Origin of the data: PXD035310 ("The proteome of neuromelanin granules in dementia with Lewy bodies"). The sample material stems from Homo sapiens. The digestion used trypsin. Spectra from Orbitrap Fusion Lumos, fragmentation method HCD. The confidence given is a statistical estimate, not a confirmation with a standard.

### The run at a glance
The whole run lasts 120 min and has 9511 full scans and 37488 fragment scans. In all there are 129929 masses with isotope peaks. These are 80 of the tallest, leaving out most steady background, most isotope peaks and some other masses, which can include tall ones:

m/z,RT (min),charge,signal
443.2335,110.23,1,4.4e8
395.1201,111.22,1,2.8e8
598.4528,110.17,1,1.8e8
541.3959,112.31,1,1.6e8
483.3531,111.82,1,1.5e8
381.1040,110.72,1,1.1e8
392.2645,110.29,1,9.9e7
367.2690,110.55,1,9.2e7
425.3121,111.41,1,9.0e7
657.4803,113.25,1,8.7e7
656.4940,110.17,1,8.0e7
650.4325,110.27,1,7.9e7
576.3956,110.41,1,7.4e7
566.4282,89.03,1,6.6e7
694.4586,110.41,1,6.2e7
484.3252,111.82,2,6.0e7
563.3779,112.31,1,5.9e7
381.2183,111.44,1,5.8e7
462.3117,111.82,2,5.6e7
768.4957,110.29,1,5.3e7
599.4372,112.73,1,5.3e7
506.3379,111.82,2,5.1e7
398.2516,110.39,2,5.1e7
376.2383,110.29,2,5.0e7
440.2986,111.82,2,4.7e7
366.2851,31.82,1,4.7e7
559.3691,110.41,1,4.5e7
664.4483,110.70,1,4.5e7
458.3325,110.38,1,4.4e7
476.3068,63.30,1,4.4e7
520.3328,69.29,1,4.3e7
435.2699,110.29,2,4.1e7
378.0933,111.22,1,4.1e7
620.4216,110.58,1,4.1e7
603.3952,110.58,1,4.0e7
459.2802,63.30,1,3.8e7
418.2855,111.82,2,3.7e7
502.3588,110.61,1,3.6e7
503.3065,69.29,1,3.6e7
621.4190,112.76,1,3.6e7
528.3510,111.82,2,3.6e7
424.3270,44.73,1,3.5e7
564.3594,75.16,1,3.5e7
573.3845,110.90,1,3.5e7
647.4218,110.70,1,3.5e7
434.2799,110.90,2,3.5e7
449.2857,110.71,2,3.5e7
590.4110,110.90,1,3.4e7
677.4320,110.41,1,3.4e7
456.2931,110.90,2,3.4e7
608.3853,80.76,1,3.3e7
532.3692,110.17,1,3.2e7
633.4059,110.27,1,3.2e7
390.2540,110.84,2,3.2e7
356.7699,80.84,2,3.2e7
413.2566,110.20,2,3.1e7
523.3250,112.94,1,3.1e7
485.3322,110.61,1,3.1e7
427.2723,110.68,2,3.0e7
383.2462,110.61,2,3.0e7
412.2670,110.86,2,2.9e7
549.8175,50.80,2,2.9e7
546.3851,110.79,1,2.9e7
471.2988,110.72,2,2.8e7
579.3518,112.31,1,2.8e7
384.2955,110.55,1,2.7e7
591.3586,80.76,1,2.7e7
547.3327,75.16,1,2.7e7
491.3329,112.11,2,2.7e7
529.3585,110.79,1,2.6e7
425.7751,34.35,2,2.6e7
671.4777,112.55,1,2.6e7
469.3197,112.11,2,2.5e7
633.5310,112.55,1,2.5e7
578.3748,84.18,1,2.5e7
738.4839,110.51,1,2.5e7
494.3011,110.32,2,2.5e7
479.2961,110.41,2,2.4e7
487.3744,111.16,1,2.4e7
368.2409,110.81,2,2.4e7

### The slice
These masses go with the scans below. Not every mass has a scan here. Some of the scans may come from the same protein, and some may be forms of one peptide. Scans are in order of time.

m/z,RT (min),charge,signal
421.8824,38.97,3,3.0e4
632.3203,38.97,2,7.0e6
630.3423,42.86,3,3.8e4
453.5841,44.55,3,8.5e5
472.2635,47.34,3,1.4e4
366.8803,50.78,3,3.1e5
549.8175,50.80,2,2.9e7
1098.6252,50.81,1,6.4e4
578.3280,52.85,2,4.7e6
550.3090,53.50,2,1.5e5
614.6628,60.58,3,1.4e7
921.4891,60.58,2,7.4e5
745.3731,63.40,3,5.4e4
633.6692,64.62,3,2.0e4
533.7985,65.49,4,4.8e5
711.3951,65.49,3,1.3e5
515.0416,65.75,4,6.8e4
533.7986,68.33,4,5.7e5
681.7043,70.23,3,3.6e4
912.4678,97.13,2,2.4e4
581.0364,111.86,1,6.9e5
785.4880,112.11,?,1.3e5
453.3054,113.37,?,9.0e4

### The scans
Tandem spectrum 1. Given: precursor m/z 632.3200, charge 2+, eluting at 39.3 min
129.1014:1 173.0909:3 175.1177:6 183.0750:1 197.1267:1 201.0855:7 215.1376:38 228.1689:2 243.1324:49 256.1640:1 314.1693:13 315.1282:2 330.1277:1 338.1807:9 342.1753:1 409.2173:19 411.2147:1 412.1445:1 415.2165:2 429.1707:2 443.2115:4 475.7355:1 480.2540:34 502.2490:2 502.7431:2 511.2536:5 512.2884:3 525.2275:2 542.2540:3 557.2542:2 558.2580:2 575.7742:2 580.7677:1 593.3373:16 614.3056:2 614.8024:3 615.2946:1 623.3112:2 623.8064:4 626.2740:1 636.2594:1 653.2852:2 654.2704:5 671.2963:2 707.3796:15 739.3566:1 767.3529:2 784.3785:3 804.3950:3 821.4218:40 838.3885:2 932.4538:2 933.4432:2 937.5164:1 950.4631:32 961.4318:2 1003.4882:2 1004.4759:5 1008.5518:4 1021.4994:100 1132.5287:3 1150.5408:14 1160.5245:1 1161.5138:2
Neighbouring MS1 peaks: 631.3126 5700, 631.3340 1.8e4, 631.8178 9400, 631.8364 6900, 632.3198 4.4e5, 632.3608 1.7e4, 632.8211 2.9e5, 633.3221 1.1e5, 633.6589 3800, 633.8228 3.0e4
Sequence: LEAENNLAAYR
Est. probability: 0.99
From: Glial fibrillary acidic protein (GFAP, P14136)
Fragment matches:
- 175.1177: y1 +R
- 338.1807: y2 +Y
- 409.2173: y3 +A
- 480.2540: y4 +A
- 593.3373: y5 +L
- 707.3796: y6 +N
- 821.4218: y7 +N
- 411.2147: y7^2
- 950.4631: y8 +E
- 475.7355: y8^2
- 1021.4994: y9 +A
- 511.2536: y9^2
- 1150.5408: y10 +E
- 575.7742: y10^2
- 243.1324: b2 +LE
- 314.1693: b3 +A
- 443.2115: b4 +E
- 557.2542: b5 +N
- 671.2963: b6 +N
- 784.3785: b7 +L
- 804.3950: y7-17
- 932.4538: y8-18
- 933.4432: y8-17
- 1003.4882: y9-18
- 1004.4759: y9-17
- 502.2490: y9-18^2
- 502.7431: y9-17^2
- 1132.5287: y10-18
- 653.2852: b6-18
- 654.2704: b6-17
- 767.3529: b7-17
- 838.3885: b8-17
- 215.1376: a2
- 415.2165: a4
- 623.3112: prec-18^2
- 623.8064: prec-17^2
- 173.0909: int(EA-28)
- 183.0750: int(EA-18)
- 201.0855: int(EA)
- 256.1640: int(LAA)
- 315.1282: int(AEN)
- 330.1277: int(EAE)
- 342.1753: int(NNL)
- 429.1707: int(AENN)

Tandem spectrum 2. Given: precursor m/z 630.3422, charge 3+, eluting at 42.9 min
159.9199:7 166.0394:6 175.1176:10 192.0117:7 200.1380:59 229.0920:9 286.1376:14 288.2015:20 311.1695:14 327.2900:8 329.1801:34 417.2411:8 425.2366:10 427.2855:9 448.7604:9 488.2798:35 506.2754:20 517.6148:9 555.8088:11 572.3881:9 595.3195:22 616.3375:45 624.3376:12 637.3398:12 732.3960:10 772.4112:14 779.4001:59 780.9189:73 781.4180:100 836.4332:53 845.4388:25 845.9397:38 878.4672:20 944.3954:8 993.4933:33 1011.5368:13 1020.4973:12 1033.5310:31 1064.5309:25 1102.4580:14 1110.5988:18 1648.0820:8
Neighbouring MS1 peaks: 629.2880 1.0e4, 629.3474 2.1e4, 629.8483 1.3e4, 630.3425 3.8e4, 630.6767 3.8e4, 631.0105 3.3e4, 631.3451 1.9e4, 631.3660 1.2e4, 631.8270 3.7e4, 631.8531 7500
Sequence: AKEPTK[Carbamidomethyl]LADVYQAELR
Est. probability: 0.70
From: Glial fibrillary acidic protein (GFAP, P14136), if the peptide is right
Fragment matches:
- 175.1176: y1 +R
- 288.2015: y2 +L
- 417.2411: y3 +E
- 488.2798: y4 +A
- 616.3375: y5 +Q
- 779.4001: y6 +Y
- 878.4672: y7 +V
- 993.4933: y8 +D
- 1064.5309: y9 +A
- 732.3960: y12^2 +TK[Carbamidomethyl]L
- 780.9189: y13^2 +P
- 845.4388: y14^2 +E
- 200.1380: b2 +AK
- 329.1801: b3 +E
- 448.7604: b8^2
- 1011.5368: b9 +D
- 506.2754: b9^2
- 1110.5988: b10 +V
- 555.8088: b10^2
- 637.3398: b11^2 +Y
- 772.4112: y13-17^2
- 836.4332: y14-18^2
- 311.1695: b3-18
- 624.3376: prec-18^3
- 286.1376: int(ADV)
- 781.4180: y13^2 isotope
- 845.9397: y14^2 isotope

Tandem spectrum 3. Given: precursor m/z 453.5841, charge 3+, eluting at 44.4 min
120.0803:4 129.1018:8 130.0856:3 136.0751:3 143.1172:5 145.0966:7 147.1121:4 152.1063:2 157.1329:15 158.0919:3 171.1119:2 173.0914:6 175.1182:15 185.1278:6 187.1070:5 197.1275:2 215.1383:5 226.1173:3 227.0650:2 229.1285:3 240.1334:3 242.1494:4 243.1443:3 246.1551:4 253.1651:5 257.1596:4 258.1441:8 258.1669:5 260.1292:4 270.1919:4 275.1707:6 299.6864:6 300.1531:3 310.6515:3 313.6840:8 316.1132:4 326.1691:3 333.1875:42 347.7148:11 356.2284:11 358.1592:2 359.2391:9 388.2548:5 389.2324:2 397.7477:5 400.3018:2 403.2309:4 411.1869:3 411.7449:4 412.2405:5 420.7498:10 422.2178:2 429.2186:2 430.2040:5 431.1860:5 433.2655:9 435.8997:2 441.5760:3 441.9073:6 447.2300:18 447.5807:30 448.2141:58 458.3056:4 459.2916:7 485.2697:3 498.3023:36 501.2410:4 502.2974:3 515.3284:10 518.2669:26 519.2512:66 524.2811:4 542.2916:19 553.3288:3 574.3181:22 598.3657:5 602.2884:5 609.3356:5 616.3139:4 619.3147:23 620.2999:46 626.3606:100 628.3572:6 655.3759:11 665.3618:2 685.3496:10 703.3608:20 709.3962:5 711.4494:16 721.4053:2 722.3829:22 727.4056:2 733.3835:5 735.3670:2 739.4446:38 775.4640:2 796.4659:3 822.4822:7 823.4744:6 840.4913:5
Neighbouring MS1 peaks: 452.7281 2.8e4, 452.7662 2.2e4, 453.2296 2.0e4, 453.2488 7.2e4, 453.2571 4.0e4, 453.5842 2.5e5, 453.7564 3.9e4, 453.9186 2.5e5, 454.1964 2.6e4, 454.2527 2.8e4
Sequence: LRLDQLTAN[Deamidated]SAR
Est. probability: 0.98
From: Glial fibrillary acidic protein (GFAP, P14136)
Fragment matches:
- 175.1182: y1 +R
- 246.1551: y2 +A
- 333.1875: y3 +S
- 448.2141: y4 +N[Deamidated]
- 519.2512: y5 +A
- 260.1292: y5^2
- 620.2999: y6 +T
- 310.6515: y6^2
- 733.3835: y7 +L
- 270.1919: b2 +LR
- 498.3023: b4 +LD
- 626.3606: b5 +Q
- 313.6840: b5^2
- 739.4446: b6 +L
- 840.4913: b7 +T
- 420.7498: b7^2
- 158.0919: y1-17
- 229.1285: y2-17
- 430.2040: y4-18
- 431.1860: y4-17
- 501.2410: y5-18
- 602.2884: y6-18
- 422.2178: y8-18^2
- 253.1651: b2-17
- 609.3356: b5-17
- 822.4822: b7-18
- 411.7449: b7-18^2
- 412.2405: b7-17^2
- 598.3657: a5
- 711.4494: a6
- 447.5807: prec-18^3
- 145.0966: int(TA-28)
- 173.0914: int(TA)
- 197.1275: int(LT-18)
- 215.1383: int(LT)
- 242.1494: int(QL)

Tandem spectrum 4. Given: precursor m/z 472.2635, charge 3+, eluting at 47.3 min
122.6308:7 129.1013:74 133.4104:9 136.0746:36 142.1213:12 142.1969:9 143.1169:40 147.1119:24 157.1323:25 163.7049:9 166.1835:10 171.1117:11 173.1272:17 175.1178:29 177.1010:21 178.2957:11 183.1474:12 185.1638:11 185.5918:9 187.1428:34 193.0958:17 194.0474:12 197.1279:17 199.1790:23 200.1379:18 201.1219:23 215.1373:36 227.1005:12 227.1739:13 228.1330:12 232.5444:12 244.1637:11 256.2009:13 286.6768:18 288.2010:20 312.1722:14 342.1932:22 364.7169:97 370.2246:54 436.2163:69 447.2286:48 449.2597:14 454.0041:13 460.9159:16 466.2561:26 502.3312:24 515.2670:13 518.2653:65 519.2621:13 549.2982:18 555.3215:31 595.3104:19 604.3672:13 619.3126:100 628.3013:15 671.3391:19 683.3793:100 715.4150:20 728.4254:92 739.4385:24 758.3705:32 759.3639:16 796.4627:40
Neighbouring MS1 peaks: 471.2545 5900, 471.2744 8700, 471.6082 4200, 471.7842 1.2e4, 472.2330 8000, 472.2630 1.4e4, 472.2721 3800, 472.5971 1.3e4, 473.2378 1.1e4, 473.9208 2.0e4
Sequence: [Carbamidomethyl]-LRLDQLTANSAR
Est. probability: 0.55
Also possible: LRLD[Carbamidomethyl]QLTANSAR (prob. 0.15)
From: Glial fibrillary acidic protein (GFAP, P14136), if the peptide is right
Fragment matches (best match):
- 175.1178: y1 +R
- 447.2286: y4 +NSA
- 518.2653: y5 +A
- 619.3126: y6 +T
- 171.1117: b1 +[Carbamidomethyl]-L
- 555.3215: b4 +RLD
- 683.3793: b5 +Q
- 342.1932: b5^2
- 796.4627: b6 +L
- 449.2597: b7^2 +T
- 143.1169: a1
- 466.2561: prec-18^3

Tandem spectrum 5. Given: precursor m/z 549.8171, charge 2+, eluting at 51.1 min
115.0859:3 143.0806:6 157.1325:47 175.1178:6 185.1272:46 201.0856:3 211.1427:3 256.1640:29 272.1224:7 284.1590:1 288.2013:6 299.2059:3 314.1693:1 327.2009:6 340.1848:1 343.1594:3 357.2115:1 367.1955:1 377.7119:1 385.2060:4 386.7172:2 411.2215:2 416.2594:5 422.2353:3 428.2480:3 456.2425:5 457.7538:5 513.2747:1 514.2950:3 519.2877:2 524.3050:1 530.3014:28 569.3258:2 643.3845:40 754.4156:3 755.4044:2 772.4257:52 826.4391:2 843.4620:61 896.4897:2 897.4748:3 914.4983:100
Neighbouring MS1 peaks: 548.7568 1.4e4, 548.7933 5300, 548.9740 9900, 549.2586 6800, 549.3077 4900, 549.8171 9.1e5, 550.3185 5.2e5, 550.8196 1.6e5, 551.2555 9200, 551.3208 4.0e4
Sequence: ALAAELNQLR
Est. probability: 0.99
From: Glial fibrillary acidic protein (GFAP, P14136)
Fragment matches:
- 175.1178: y1 +R
- 288.2013: y2 +L
- 416.2594: y3 +Q
- 530.3014: y4 +N
- 643.3845: y5 +L
- 772.4257: y6 +E
- 386.7172: y6^2
- 843.4620: y7 +A
- 422.2353: y7^2
- 914.4983: y8 +A
- 457.7538: y8^2
- 514.2950: y9^2 +L
- 185.1272: b2 +AL
- 256.1640: b3 +A
- 327.2009: b4 +A
- 456.2425: b5 +E
- 569.3258: b6 +L
- 513.2747: y4-17
- 754.4156: y6-18
- 755.4044: y6-17
- 377.7119: y6-18^2
- 826.4391: y7-17
- 896.4897: y8-18
- 897.4748: y8-17
- 157.1325: a2
- 299.2059: a4
- 428.2480: a5
- 115.0859: int(AA-28)
- 143.0806: int(AA)
- 201.0856: int(AE)
- 272.1224: int(AAE)
- 314.1693: int(AEL)
- 385.2060: int(LAAE)

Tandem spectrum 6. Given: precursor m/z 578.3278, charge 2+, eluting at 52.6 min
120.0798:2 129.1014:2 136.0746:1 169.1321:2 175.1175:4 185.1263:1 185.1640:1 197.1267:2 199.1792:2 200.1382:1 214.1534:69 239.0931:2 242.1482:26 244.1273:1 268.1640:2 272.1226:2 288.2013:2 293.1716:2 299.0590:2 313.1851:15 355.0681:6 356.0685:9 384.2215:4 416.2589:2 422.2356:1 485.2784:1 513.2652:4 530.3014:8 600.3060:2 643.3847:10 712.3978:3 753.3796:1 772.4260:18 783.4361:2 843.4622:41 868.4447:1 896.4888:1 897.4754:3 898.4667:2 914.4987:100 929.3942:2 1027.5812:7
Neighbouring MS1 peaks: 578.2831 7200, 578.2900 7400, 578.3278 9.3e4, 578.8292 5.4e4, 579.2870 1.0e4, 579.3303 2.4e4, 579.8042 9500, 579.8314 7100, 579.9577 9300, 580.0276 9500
Relative to scan 5, this peptide measures about 57.02 Da heavier. Shared peaks include that scan's y2, y3, y4, y5, y6, y7, y7^2 and y8. Shifted by that mass: that scan's b2 to 242.1482, b3 to 313.1851, b4 to 384.2215, b5 to 513.2652.
Sequence: [Carbamidomethyl]-ALAAELNQLR
Est. probability: 0.80
From: Glial fibrillary acidic protein (GFAP, P14136), if the peptide is right
Fragment matches:
- 175.1175: y1 +R
- 288.2013: y2 +L
- 416.2589: y3 +Q
- 530.3014: y4 +N
- 643.3847: y5 +L
- 772.4260: y6 +E
- 843.4622: y7 +A
- 422.2356: y7^2
- 914.4987: y8 +A
- 1027.5812: y9 +L
- 242.1482: b2 +[Carbamidomethyl]-AL
- 313.1851: b3 +A
- 384.2215: b4 +A
- 513.2652: b5 +E
- 868.4447: b8 +LNQ
- 896.4888: y8-18
- 897.4754: y8-17
- 214.1534: a2
- 185.1263: int(LA)
- 272.1226: int(AAE)

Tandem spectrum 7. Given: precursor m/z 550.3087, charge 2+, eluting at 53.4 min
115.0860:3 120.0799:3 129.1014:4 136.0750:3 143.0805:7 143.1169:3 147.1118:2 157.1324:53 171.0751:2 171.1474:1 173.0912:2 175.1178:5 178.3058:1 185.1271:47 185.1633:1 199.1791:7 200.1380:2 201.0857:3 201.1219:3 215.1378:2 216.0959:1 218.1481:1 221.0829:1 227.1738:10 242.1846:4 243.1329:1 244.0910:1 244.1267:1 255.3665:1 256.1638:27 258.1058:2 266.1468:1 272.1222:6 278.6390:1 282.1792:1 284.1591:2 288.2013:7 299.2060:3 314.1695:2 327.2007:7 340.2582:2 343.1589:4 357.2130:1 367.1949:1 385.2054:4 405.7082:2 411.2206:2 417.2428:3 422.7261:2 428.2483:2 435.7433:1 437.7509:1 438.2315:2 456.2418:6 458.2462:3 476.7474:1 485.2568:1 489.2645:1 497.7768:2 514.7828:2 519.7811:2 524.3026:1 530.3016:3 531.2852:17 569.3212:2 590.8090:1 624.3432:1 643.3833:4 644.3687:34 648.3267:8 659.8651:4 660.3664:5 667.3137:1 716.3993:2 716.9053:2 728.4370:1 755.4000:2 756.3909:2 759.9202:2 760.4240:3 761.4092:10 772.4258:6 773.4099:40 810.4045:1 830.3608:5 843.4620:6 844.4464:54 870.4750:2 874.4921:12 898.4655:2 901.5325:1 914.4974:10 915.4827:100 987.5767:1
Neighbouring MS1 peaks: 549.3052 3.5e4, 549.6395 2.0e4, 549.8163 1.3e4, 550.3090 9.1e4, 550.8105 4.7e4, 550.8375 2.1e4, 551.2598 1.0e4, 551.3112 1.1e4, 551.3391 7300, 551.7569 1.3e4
Against scan 5, this peptide measures about 0.98 Da heavier. Shared peaks include that scan's b2, b3, b4, b5, b6, y1 and y2. Shifted by that mass: that scan's y3 to 417.2428, y4 to 531.2852, y5 to 644.3687, y6 to 773.4099, y7 to 844.4464.
Sequence: ALAAELNQ[Deamidated]LR
Est. probability: 0.85
Also possible: ALAAELN[Deamidated]QLR (prob. 0.10)
From: Glial fibrillary acidic protein (GFAP, P14136)
Fragment matches (best match):
- 175.1178: y1 +R
- 288.2013: y2 +L
- 417.2428: y3 +Q[Deamidated]
- 531.2852: y4 +N
- 644.3687: y5 +L
- 773.4099: y6 +E
- 844.4464: y7 +A
- 422.7261: y7^2
- 915.4827: y8 +A
- 458.2462: y8^2
- 514.7828: y9^2 +L
- 185.1271: b2 +AL
- 256.1638: b3 +A
- 327.2007: b4 +A
- 456.2418: b5 +E
- 569.3212: b6 +L
- 755.4000: y6-18
- 756.3909: y6-17
- 438.2315: b5-18
- 157.1324: a2
- 299.2060: a4
- 428.2483: a5
- 115.0860: int(AA-28)
- 143.0805: int(AA)
- 173.0912: int(AE-28)
- 201.0857: int(AE)
- 215.1378: int(EL-28)
- 216.0959: int(NQ[Deamidated]-28)
- 243.1329: int(EL)
- 244.0910: int(NQ[Deamidated])
- 272.1222: int(AAE)
- 314.1695: int(AEL)
- 385.2054: int(LAAE)

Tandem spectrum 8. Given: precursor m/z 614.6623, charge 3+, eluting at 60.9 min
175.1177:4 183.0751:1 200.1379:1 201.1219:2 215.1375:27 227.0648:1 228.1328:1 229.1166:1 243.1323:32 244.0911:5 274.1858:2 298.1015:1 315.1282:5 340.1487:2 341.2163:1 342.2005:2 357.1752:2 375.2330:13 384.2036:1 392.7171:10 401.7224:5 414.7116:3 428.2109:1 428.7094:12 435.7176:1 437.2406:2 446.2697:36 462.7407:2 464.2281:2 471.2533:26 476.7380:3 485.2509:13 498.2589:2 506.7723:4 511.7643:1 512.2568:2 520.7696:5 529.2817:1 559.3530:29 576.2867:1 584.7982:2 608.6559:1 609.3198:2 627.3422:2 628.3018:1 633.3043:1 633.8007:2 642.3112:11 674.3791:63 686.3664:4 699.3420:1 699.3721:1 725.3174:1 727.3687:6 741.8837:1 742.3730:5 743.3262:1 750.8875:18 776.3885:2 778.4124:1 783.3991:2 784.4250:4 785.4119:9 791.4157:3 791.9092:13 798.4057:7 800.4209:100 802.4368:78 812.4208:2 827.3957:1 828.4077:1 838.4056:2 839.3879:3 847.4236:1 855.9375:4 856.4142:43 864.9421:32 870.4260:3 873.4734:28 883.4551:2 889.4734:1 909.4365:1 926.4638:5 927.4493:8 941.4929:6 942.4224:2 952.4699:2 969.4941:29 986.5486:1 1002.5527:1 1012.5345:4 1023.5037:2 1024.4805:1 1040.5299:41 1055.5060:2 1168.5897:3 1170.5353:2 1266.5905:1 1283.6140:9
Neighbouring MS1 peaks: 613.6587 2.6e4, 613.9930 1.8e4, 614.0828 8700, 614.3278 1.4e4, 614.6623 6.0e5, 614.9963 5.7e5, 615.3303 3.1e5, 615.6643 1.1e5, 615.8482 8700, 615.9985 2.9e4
Sequence: LEVERDNLAQDLATVR
Est. probability: 0.99
From: Glial fibrillary acidic protein (GFAP, P14136)
Fragment matches:
- 175.1177: y1 +R
- 274.1858: y2 +V
- 375.2330: y3 +T
- 446.2697: y4 +A
- 559.3530: y5 +L
- 674.3791: y6 +D
- 802.4368: y7 +Q
- 401.7224: y7^2
- 873.4734: y8 +A
- 437.2406: y8^2
- 986.5486: y9 +L
- 686.3664: y12^2 +RDN
- 750.8875: y13^2 +E
- 800.4209: y14^2 +V
- 864.9421: y15^2 +E
- 243.1323: b2 +LE
- 342.2005: b3 +V
- 627.3422: b5 +ER
- 742.3730: b6 +D
- 856.4142: b7 +N
- 428.7094: b7^2
- 969.4941: b8 +L
- 485.2509: b8^2
- 1040.5299: b9 +A
- 520.7696: b9^2
- 1168.5897: b10 +Q
- 584.7982: b10^2
- 1283.6140: b11 +D
- 642.3112: b11^2
- 784.4250: y7-18
- 785.4119: y7-17
- 392.7171: y7-18^2
- 741.8837: y13-18^2
- 791.4157: y14-18^2
- 791.9092: y14-17^2
- 855.9375: y15-18^2
- 838.4056: b7-18
- 839.3879: b7-17
- 952.4699: b8-17
- 476.7380: b8-17^2
- 1023.5037: b9-17
- 511.7643: b9-18^2
- 512.2568: b9-17^2
- 576.2867: b10-17^2
- 1266.5905: b11-17
- 633.3043: b11-18^2
- 633.8007: b11-17^2
- 776.3885: b14-17^2
- 215.1375: a2
- 1012.5345: a9
- 608.6559: prec-18^3
- 200.1379: int(NL-28)
- 201.1219: int(TV)
- 228.1328: int(NL)
- 229.1166: int(EV)
- 244.0911: int(QD)
- 315.1282: int(AQD)
- 357.1752: int(QDL)
- 428.2109: int(LAQD)

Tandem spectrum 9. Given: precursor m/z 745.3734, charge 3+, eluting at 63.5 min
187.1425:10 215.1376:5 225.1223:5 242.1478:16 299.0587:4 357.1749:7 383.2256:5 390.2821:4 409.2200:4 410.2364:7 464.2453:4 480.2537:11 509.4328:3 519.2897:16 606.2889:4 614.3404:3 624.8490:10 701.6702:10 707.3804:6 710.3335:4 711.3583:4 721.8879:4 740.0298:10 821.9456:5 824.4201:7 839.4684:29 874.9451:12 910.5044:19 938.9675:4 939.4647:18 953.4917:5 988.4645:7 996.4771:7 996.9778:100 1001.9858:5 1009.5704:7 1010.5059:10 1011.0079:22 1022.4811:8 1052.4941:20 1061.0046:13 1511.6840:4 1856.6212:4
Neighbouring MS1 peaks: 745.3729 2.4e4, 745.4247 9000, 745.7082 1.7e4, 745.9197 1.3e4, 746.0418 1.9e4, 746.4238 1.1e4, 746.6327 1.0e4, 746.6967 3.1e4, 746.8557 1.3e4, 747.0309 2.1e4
Relative to scan 1, the neutral mass is about 970.47 Da heavier. Shared peaks include scan 1's y3, y4 and y6. Shifted by that mass, divided by the ion's charge: scan 1's y10^2 to 1061.0046 (y18^2 here).
Sequence: LQDETNLRLEAEN[Deamidated]NLAAYR
Est. probability: 0.95
From: Glial fibrillary acidic protein (GFAP, P14136)
Fragment matches:
- 409.2200: y3 +AYR
- 480.2537: y4 +A
- 707.3804: y6 +NL
- 1022.4811: y9 +AEN[Deamidated]
- 824.4201: y14^2
- 874.9451: y15^2 +T
- 939.4647: y16^2 +E
- 996.9778: y17^2 +D
- 1061.0046: y18^2 +Q
- 242.1478: b2 +LQ
- 357.1749: b3 +D
- 988.4645: y17-17^2
- 1052.4941: y18-17^2
- 225.1223: b2-17

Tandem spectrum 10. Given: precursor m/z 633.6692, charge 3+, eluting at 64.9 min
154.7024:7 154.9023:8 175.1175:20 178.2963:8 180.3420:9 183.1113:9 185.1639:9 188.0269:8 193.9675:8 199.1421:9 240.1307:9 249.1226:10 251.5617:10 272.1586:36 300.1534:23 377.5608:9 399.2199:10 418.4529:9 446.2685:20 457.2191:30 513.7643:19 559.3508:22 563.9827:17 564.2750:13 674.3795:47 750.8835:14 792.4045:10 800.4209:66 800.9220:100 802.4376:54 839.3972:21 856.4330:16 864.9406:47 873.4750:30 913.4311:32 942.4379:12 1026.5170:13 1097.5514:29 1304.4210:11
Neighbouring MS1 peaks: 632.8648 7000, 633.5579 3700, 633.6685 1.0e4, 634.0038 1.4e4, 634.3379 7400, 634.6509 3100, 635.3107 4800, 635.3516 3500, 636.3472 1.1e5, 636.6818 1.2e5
Relative to scan 8, this peptide measures about 57.02 Da heavier. Shared peaks include that scan's y4, y5, y6, y7, y8, y13^2, y14^2 and y15^2. Moved by the same mass, divided by the ion's charge: that scan's b2 to 300.1534, b3 to 399.2199, b7 to 913.4311, b7^2 to 457.2191, b8 to 1026.5170.
Sequence: [Carbamidomethyl]-LEVERDNLAQDLATVR
Est. probability: 0.85
From: Glial fibrillary acidic protein (GFAP, P14136)
Fragment matches:
- 175.1175: y1 +R
- 446.2685: y4 +ATV
- 559.3508: y5 +L
- 674.3795: y6 +D
- 802.4376: y7 +Q
- 873.4750: y8 +A
- 750.8835: y13^2
- 800.4209: y14^2 +V
- 864.9406: y15^2 +E
- 300.1534: b2 +[Carbamidomethyl]-LE
- 399.2199: b3 +V
- 913.4311: b7
- 457.2191: b7^2
- 1026.5170: b8 +L
- 513.7643: b8^2
- 1097.5514: b9 +A
- 856.4330: y15-17^2
- 272.1586: a2
- 800.9220: y14^2 isotope

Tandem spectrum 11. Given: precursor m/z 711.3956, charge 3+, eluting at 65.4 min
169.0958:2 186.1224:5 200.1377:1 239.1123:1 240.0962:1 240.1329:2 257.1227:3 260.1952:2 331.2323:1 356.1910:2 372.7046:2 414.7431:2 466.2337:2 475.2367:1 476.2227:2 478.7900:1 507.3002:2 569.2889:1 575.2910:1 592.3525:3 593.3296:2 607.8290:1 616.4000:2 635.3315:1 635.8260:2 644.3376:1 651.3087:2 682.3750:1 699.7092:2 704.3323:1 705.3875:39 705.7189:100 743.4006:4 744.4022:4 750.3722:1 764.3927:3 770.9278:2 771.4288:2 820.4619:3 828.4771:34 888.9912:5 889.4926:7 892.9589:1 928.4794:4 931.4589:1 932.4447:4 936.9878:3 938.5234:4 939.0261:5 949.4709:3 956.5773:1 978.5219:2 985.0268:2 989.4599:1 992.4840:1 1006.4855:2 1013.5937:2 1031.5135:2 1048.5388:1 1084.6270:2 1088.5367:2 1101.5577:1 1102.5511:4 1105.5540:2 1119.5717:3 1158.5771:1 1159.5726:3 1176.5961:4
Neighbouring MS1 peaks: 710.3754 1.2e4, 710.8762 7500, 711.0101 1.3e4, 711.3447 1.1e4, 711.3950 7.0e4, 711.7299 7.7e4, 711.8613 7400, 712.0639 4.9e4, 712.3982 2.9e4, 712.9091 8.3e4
Sequence: QQVHVELDVAK[Carbamidomethyl]PDLTAALK
Est. probability: 0.75
From: Glial fibrillary acidic protein (GFAP, P14136), if the peptide is right
Fragment matches:
- 260.1952: y2 +LK
- 331.2323: y3 +A
- 616.4000: y6 +LTA
- 828.4771: y8 +PD
- 414.7431: y8^2
- 1013.5937: y9 +K[Carbamidomethyl]
- 507.3002: y9^2
- 1084.6270: y10 +A
- 592.3525: y11^2 +V
- 770.9278: y14^2 +ELD
- 820.4619: y15^2 +V
- 888.9912: y16^2 +H
- 938.5234: y17^2 +V
- 257.1227: b2 +QQ
- 356.1910: b3 +V
- 949.4709: b8
- 475.2367: b8^2
- 1048.5388: b9 +V
- 1119.5717: b10 +A
- 936.9878: b17^2
- 239.1123: b2-18
- 240.0962: b2-17
- 476.2227: b4-17
- 575.2910: b5-17
- 704.3323: b6-17
- 931.4589: b8-18
- 932.4447: b8-17
- 466.2337: b8-18^2
- 1031.5135: b9-17
- 1101.5577: b10-18
- 1102.5511: b10-17
- 644.3376: b11-17^2
- 750.3722: b13-17^2
- 892.9589: b16-17^2
- 928.4794: b17-17^2
- 705.3875: prec-18^3
- 705.7189: prec-17^3
- 569.2889: int(PDLTAA)
- 771.4288: y14^2 isotope
- 889.4926: y16^2 isotope
- 939.0261: y17^2 isotope

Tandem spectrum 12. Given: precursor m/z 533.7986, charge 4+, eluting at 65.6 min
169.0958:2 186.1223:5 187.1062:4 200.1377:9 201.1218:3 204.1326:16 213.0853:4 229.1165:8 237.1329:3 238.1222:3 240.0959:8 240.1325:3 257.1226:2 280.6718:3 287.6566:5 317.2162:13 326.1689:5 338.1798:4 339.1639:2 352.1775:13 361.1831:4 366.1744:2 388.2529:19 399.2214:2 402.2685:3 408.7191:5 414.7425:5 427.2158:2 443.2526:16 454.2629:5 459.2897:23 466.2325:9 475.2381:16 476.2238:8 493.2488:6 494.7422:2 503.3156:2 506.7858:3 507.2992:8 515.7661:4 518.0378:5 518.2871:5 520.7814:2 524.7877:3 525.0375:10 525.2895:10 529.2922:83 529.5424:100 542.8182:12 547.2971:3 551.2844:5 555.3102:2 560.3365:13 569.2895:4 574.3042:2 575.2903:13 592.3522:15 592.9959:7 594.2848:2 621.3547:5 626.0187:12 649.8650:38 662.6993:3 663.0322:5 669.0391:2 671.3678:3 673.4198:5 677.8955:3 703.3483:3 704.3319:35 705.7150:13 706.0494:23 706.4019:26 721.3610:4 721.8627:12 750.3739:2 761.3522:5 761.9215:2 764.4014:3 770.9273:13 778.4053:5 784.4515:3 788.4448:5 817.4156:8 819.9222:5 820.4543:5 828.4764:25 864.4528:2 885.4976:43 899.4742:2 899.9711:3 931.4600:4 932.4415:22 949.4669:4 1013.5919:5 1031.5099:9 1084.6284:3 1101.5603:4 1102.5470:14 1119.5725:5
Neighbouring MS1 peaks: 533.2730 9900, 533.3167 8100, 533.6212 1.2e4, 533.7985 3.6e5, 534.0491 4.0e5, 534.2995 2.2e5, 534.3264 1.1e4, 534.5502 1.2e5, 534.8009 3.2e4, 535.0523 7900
Sequence: not identified

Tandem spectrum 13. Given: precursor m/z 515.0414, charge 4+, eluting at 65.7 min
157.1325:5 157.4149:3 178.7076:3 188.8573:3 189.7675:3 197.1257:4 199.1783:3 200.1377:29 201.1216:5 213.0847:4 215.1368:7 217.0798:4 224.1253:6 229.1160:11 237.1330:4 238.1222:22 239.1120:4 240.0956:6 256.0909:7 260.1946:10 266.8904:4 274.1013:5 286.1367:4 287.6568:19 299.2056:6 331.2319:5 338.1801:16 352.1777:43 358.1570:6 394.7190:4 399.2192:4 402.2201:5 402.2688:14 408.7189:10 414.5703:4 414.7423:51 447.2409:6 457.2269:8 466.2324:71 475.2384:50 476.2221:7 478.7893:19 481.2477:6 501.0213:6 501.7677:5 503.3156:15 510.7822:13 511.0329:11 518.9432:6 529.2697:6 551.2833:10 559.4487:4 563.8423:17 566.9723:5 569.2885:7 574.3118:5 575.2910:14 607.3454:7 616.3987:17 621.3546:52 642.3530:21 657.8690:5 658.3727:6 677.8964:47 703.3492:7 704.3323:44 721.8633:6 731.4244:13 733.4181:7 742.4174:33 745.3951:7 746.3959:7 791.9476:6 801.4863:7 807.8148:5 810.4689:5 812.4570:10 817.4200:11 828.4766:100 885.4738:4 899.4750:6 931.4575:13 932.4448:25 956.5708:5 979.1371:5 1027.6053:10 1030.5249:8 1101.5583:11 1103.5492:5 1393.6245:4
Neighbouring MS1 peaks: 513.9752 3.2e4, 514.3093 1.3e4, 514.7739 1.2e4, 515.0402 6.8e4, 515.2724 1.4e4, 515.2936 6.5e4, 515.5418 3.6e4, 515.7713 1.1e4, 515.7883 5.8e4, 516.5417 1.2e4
Sequence: unknown

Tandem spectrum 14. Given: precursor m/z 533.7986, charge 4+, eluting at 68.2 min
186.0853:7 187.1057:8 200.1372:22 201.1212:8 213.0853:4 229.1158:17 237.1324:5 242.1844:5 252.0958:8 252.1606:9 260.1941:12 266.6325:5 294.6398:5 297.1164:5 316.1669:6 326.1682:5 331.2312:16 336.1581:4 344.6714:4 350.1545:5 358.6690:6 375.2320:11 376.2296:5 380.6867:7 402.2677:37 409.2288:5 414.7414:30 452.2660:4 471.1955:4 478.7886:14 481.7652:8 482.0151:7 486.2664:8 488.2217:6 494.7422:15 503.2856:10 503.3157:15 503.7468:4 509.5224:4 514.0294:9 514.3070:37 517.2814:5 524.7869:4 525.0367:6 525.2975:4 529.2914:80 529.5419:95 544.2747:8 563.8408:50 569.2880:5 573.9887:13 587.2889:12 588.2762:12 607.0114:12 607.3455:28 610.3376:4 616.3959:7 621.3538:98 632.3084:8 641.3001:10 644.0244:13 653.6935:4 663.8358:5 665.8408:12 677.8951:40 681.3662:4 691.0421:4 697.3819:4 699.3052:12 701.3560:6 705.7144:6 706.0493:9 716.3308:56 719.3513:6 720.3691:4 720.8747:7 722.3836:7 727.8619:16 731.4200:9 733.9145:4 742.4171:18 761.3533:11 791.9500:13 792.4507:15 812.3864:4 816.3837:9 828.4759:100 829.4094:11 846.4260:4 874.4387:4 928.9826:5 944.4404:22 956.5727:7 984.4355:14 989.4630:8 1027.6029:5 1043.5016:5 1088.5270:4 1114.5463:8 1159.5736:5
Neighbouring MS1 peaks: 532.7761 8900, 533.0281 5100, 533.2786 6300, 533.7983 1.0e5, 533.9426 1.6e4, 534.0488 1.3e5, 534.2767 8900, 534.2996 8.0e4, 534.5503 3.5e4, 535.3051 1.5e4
Sequence: [Carbamidomethyl]-QQVHVELDVAKPDLTAALK
Est. probability: 0.20
Also possible: QQVH[Carbamidomethyl]VELDVAKPDLTAALK (prob. 0.15)
From: Glial fibrillary acidic protein (GFAP, P14136), if the peptide is right
Fragment matches (best match):
- 260.1941: y2 +LK
- 331.2312: y3 +A
- 402.2677: y4 +A
- 503.3157: y5 +T
- 252.1606: y5^2
- 616.3959: y6 +L
- 731.4200: y7 +D
- 828.4759: y8 +P
- 414.7414: y8^2
- 956.5727: y9 +K
- 478.7886: y9^2
- 1027.6029: y10 +A
- 514.3070: y10^2
- 563.8408: y11^2 +V
- 376.2296: y11^3
- 621.3538: y12^2 +D
- 677.8951: y13^2 +L
- 452.2660: y13^3
- 742.4171: y14^2 +E
- 791.9500: y15^2 +V
- 573.9887: y16^3 +H
- 607.0114: y17^3 +V
- 186.0853: b1 +[Carbamidomethyl]-Q
- 503.7468: b8^2
- 242.1844: y2-18
- 297.1164: b2-17
- 266.6325: b4-18^2
- 632.3084: b5-17
- 316.1669: b5-18^2
- 761.3533: b6-17
- 380.6867: b6-18^2
- 874.4387: b7-17
- 989.4630: b8-17
- 494.7422: b8-18^2
- 1088.5270: b9-17
- 544.2747: b9-18^2
- 1159.5736: b10-17
- 529.2914: prec-18^4
- 529.5419: prec-17^4
- 200.1372: int(AK)
- 201.1212: int(VE-28)
- 213.0853: int(PD)
- 229.1158: int(VE)
- 237.1324: int(VH)
- 326.1682: int(PDL)
- 569.2880: int(PDLTAA)
- 792.4507: y15^2 isotope

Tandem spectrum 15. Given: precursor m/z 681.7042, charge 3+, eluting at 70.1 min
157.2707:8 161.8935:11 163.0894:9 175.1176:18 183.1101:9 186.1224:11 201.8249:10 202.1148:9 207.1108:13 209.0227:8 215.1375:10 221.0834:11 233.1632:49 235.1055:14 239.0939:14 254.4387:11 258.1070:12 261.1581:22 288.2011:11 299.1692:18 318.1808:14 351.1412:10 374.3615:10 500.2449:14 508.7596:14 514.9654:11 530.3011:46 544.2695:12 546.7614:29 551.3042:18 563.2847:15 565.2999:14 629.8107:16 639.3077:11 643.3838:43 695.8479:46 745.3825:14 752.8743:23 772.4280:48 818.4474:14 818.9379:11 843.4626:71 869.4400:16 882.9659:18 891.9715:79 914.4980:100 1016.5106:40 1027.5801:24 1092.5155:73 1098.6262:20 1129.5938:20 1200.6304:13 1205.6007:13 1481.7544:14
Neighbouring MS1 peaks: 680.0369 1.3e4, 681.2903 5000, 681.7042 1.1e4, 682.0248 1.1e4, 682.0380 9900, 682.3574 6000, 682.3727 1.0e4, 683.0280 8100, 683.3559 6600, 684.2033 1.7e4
Sequence: FLEQQNK[Carbamidomethyl]ALAAELNQLR
Est. probability: 0.45
Also possible: FLE[Carbamidomethyl]QQNKALAAELNQLR (prob. 0.25)
From: Glial fibrillary acidic protein (GFAP, P14136), if the peptide is right
Fragment matches (best match):
- 175.1176: y1 +R
- 288.2011: y2 +L
- 530.3011: y4 +NQ
- 643.3838: y5 +L
- 772.4280: y6 +E
- 843.4626: y7 +A
- 914.4980: y8 +A
- 1027.5801: y9 +L
- 1098.6262: y10 +A
- 891.9715: y15^2
- 261.1581: b2 +FL
- 1016.5106: b8
- 508.7596: b8^2
- 1129.5938: b9 +L
- 565.2999: b9^2
- 1200.6304: b10 +A
- 818.4474: y14-18^2
- 818.9379: y14-17^2
- 882.9659: y15-18^2
- 500.2449: b4-18
- 869.4400: b15-18^2
- 233.1632: a2
- 258.1070: int(EQ)

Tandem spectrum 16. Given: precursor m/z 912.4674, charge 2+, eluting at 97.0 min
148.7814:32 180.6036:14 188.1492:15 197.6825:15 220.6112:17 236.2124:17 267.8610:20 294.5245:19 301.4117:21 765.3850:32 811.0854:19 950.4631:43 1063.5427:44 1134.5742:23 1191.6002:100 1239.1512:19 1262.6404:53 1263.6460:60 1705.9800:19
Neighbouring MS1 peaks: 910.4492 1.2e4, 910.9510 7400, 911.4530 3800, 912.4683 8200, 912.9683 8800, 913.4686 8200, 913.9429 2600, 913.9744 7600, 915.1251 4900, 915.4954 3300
Sequence: VDFSLAGALNAGFK[Formyl]ETR
Est. probability: 0.40
From: Glial fibrillary acidic protein (GFAP, P14136), if the peptide is right
Fragment matches:
- 765.3850: y6
- 950.4631: y8 +NA
- 1063.5427: y9 +L
- 1134.5742: y10 +A
- 1191.6002: y11 +G
- 1262.6404: y12 +A
- 1263.6460: b13

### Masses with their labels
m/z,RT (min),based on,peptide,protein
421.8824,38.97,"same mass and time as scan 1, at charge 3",LEAENNLAAYR,GFAP
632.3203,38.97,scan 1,LEAENNLAAYR,GFAP
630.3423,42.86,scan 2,AKEPTK[Carbamidomethyl]LADVYQAELR (uncertain),"GFAP, if the peptide is right"
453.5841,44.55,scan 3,LRLDQLTAN[Deamidated]SAR,GFAP
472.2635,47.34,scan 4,[Carbamidomethyl]-LRLDQLTANSAR (uncertain),"GFAP, if the peptide is right"
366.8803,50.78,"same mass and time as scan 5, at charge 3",ALAAELNQLR,GFAP
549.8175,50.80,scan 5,ALAAELNQLR,GFAP
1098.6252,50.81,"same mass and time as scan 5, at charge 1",ALAAELNQLR,GFAP
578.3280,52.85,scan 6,[Carbamidomethyl]-ALAAELNQLR (uncertain),"GFAP, if the peptide is right"
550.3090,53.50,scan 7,ALAAELNQ[Deamidated]LR (site uncertain),GFAP
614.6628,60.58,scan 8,LEVERDNLAQDLATVR,GFAP
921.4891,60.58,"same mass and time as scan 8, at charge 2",LEVERDNLAQDLATVR,GFAP
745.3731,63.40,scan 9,LQDETNLRLEAEN[Deamidated]NLAAYR,GFAP
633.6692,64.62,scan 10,[Carbamidomethyl]-LEVERDNLAQDLATVR,GFAP
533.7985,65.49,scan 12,no label,-
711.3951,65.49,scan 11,QQVHVELDVAK[Carbamidomethyl]PDLTAALK (uncertain),"GFAP, if the peptide is right"
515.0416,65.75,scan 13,no label,-
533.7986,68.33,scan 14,[Carbamidomethyl]-QQVHVELDVAKPDLTAALK (only a guess),"GFAP, if the peptide is right"
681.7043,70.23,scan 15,FLEQQNK[Carbamidomethyl]ALAAELNQLR (only a guess),"GFAP, if the peptide is right"
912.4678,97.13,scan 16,VDFSLAGALNAGFK[Formyl]ETR (only a guess),"GFAP, if the peptide is right"
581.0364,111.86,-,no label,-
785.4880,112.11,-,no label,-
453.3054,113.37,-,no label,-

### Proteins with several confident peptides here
- Scans 1, 3, 5, 7, 8, 9 and 10: 5 peptides of Glial fibrillary acidic protein (GFAP, P14136). These scans cover residues 96-105, 125-152 and 155-173 of its 432 residues. Scans 2, 4, 6, 11, 14, 15 and 16 may belong here too.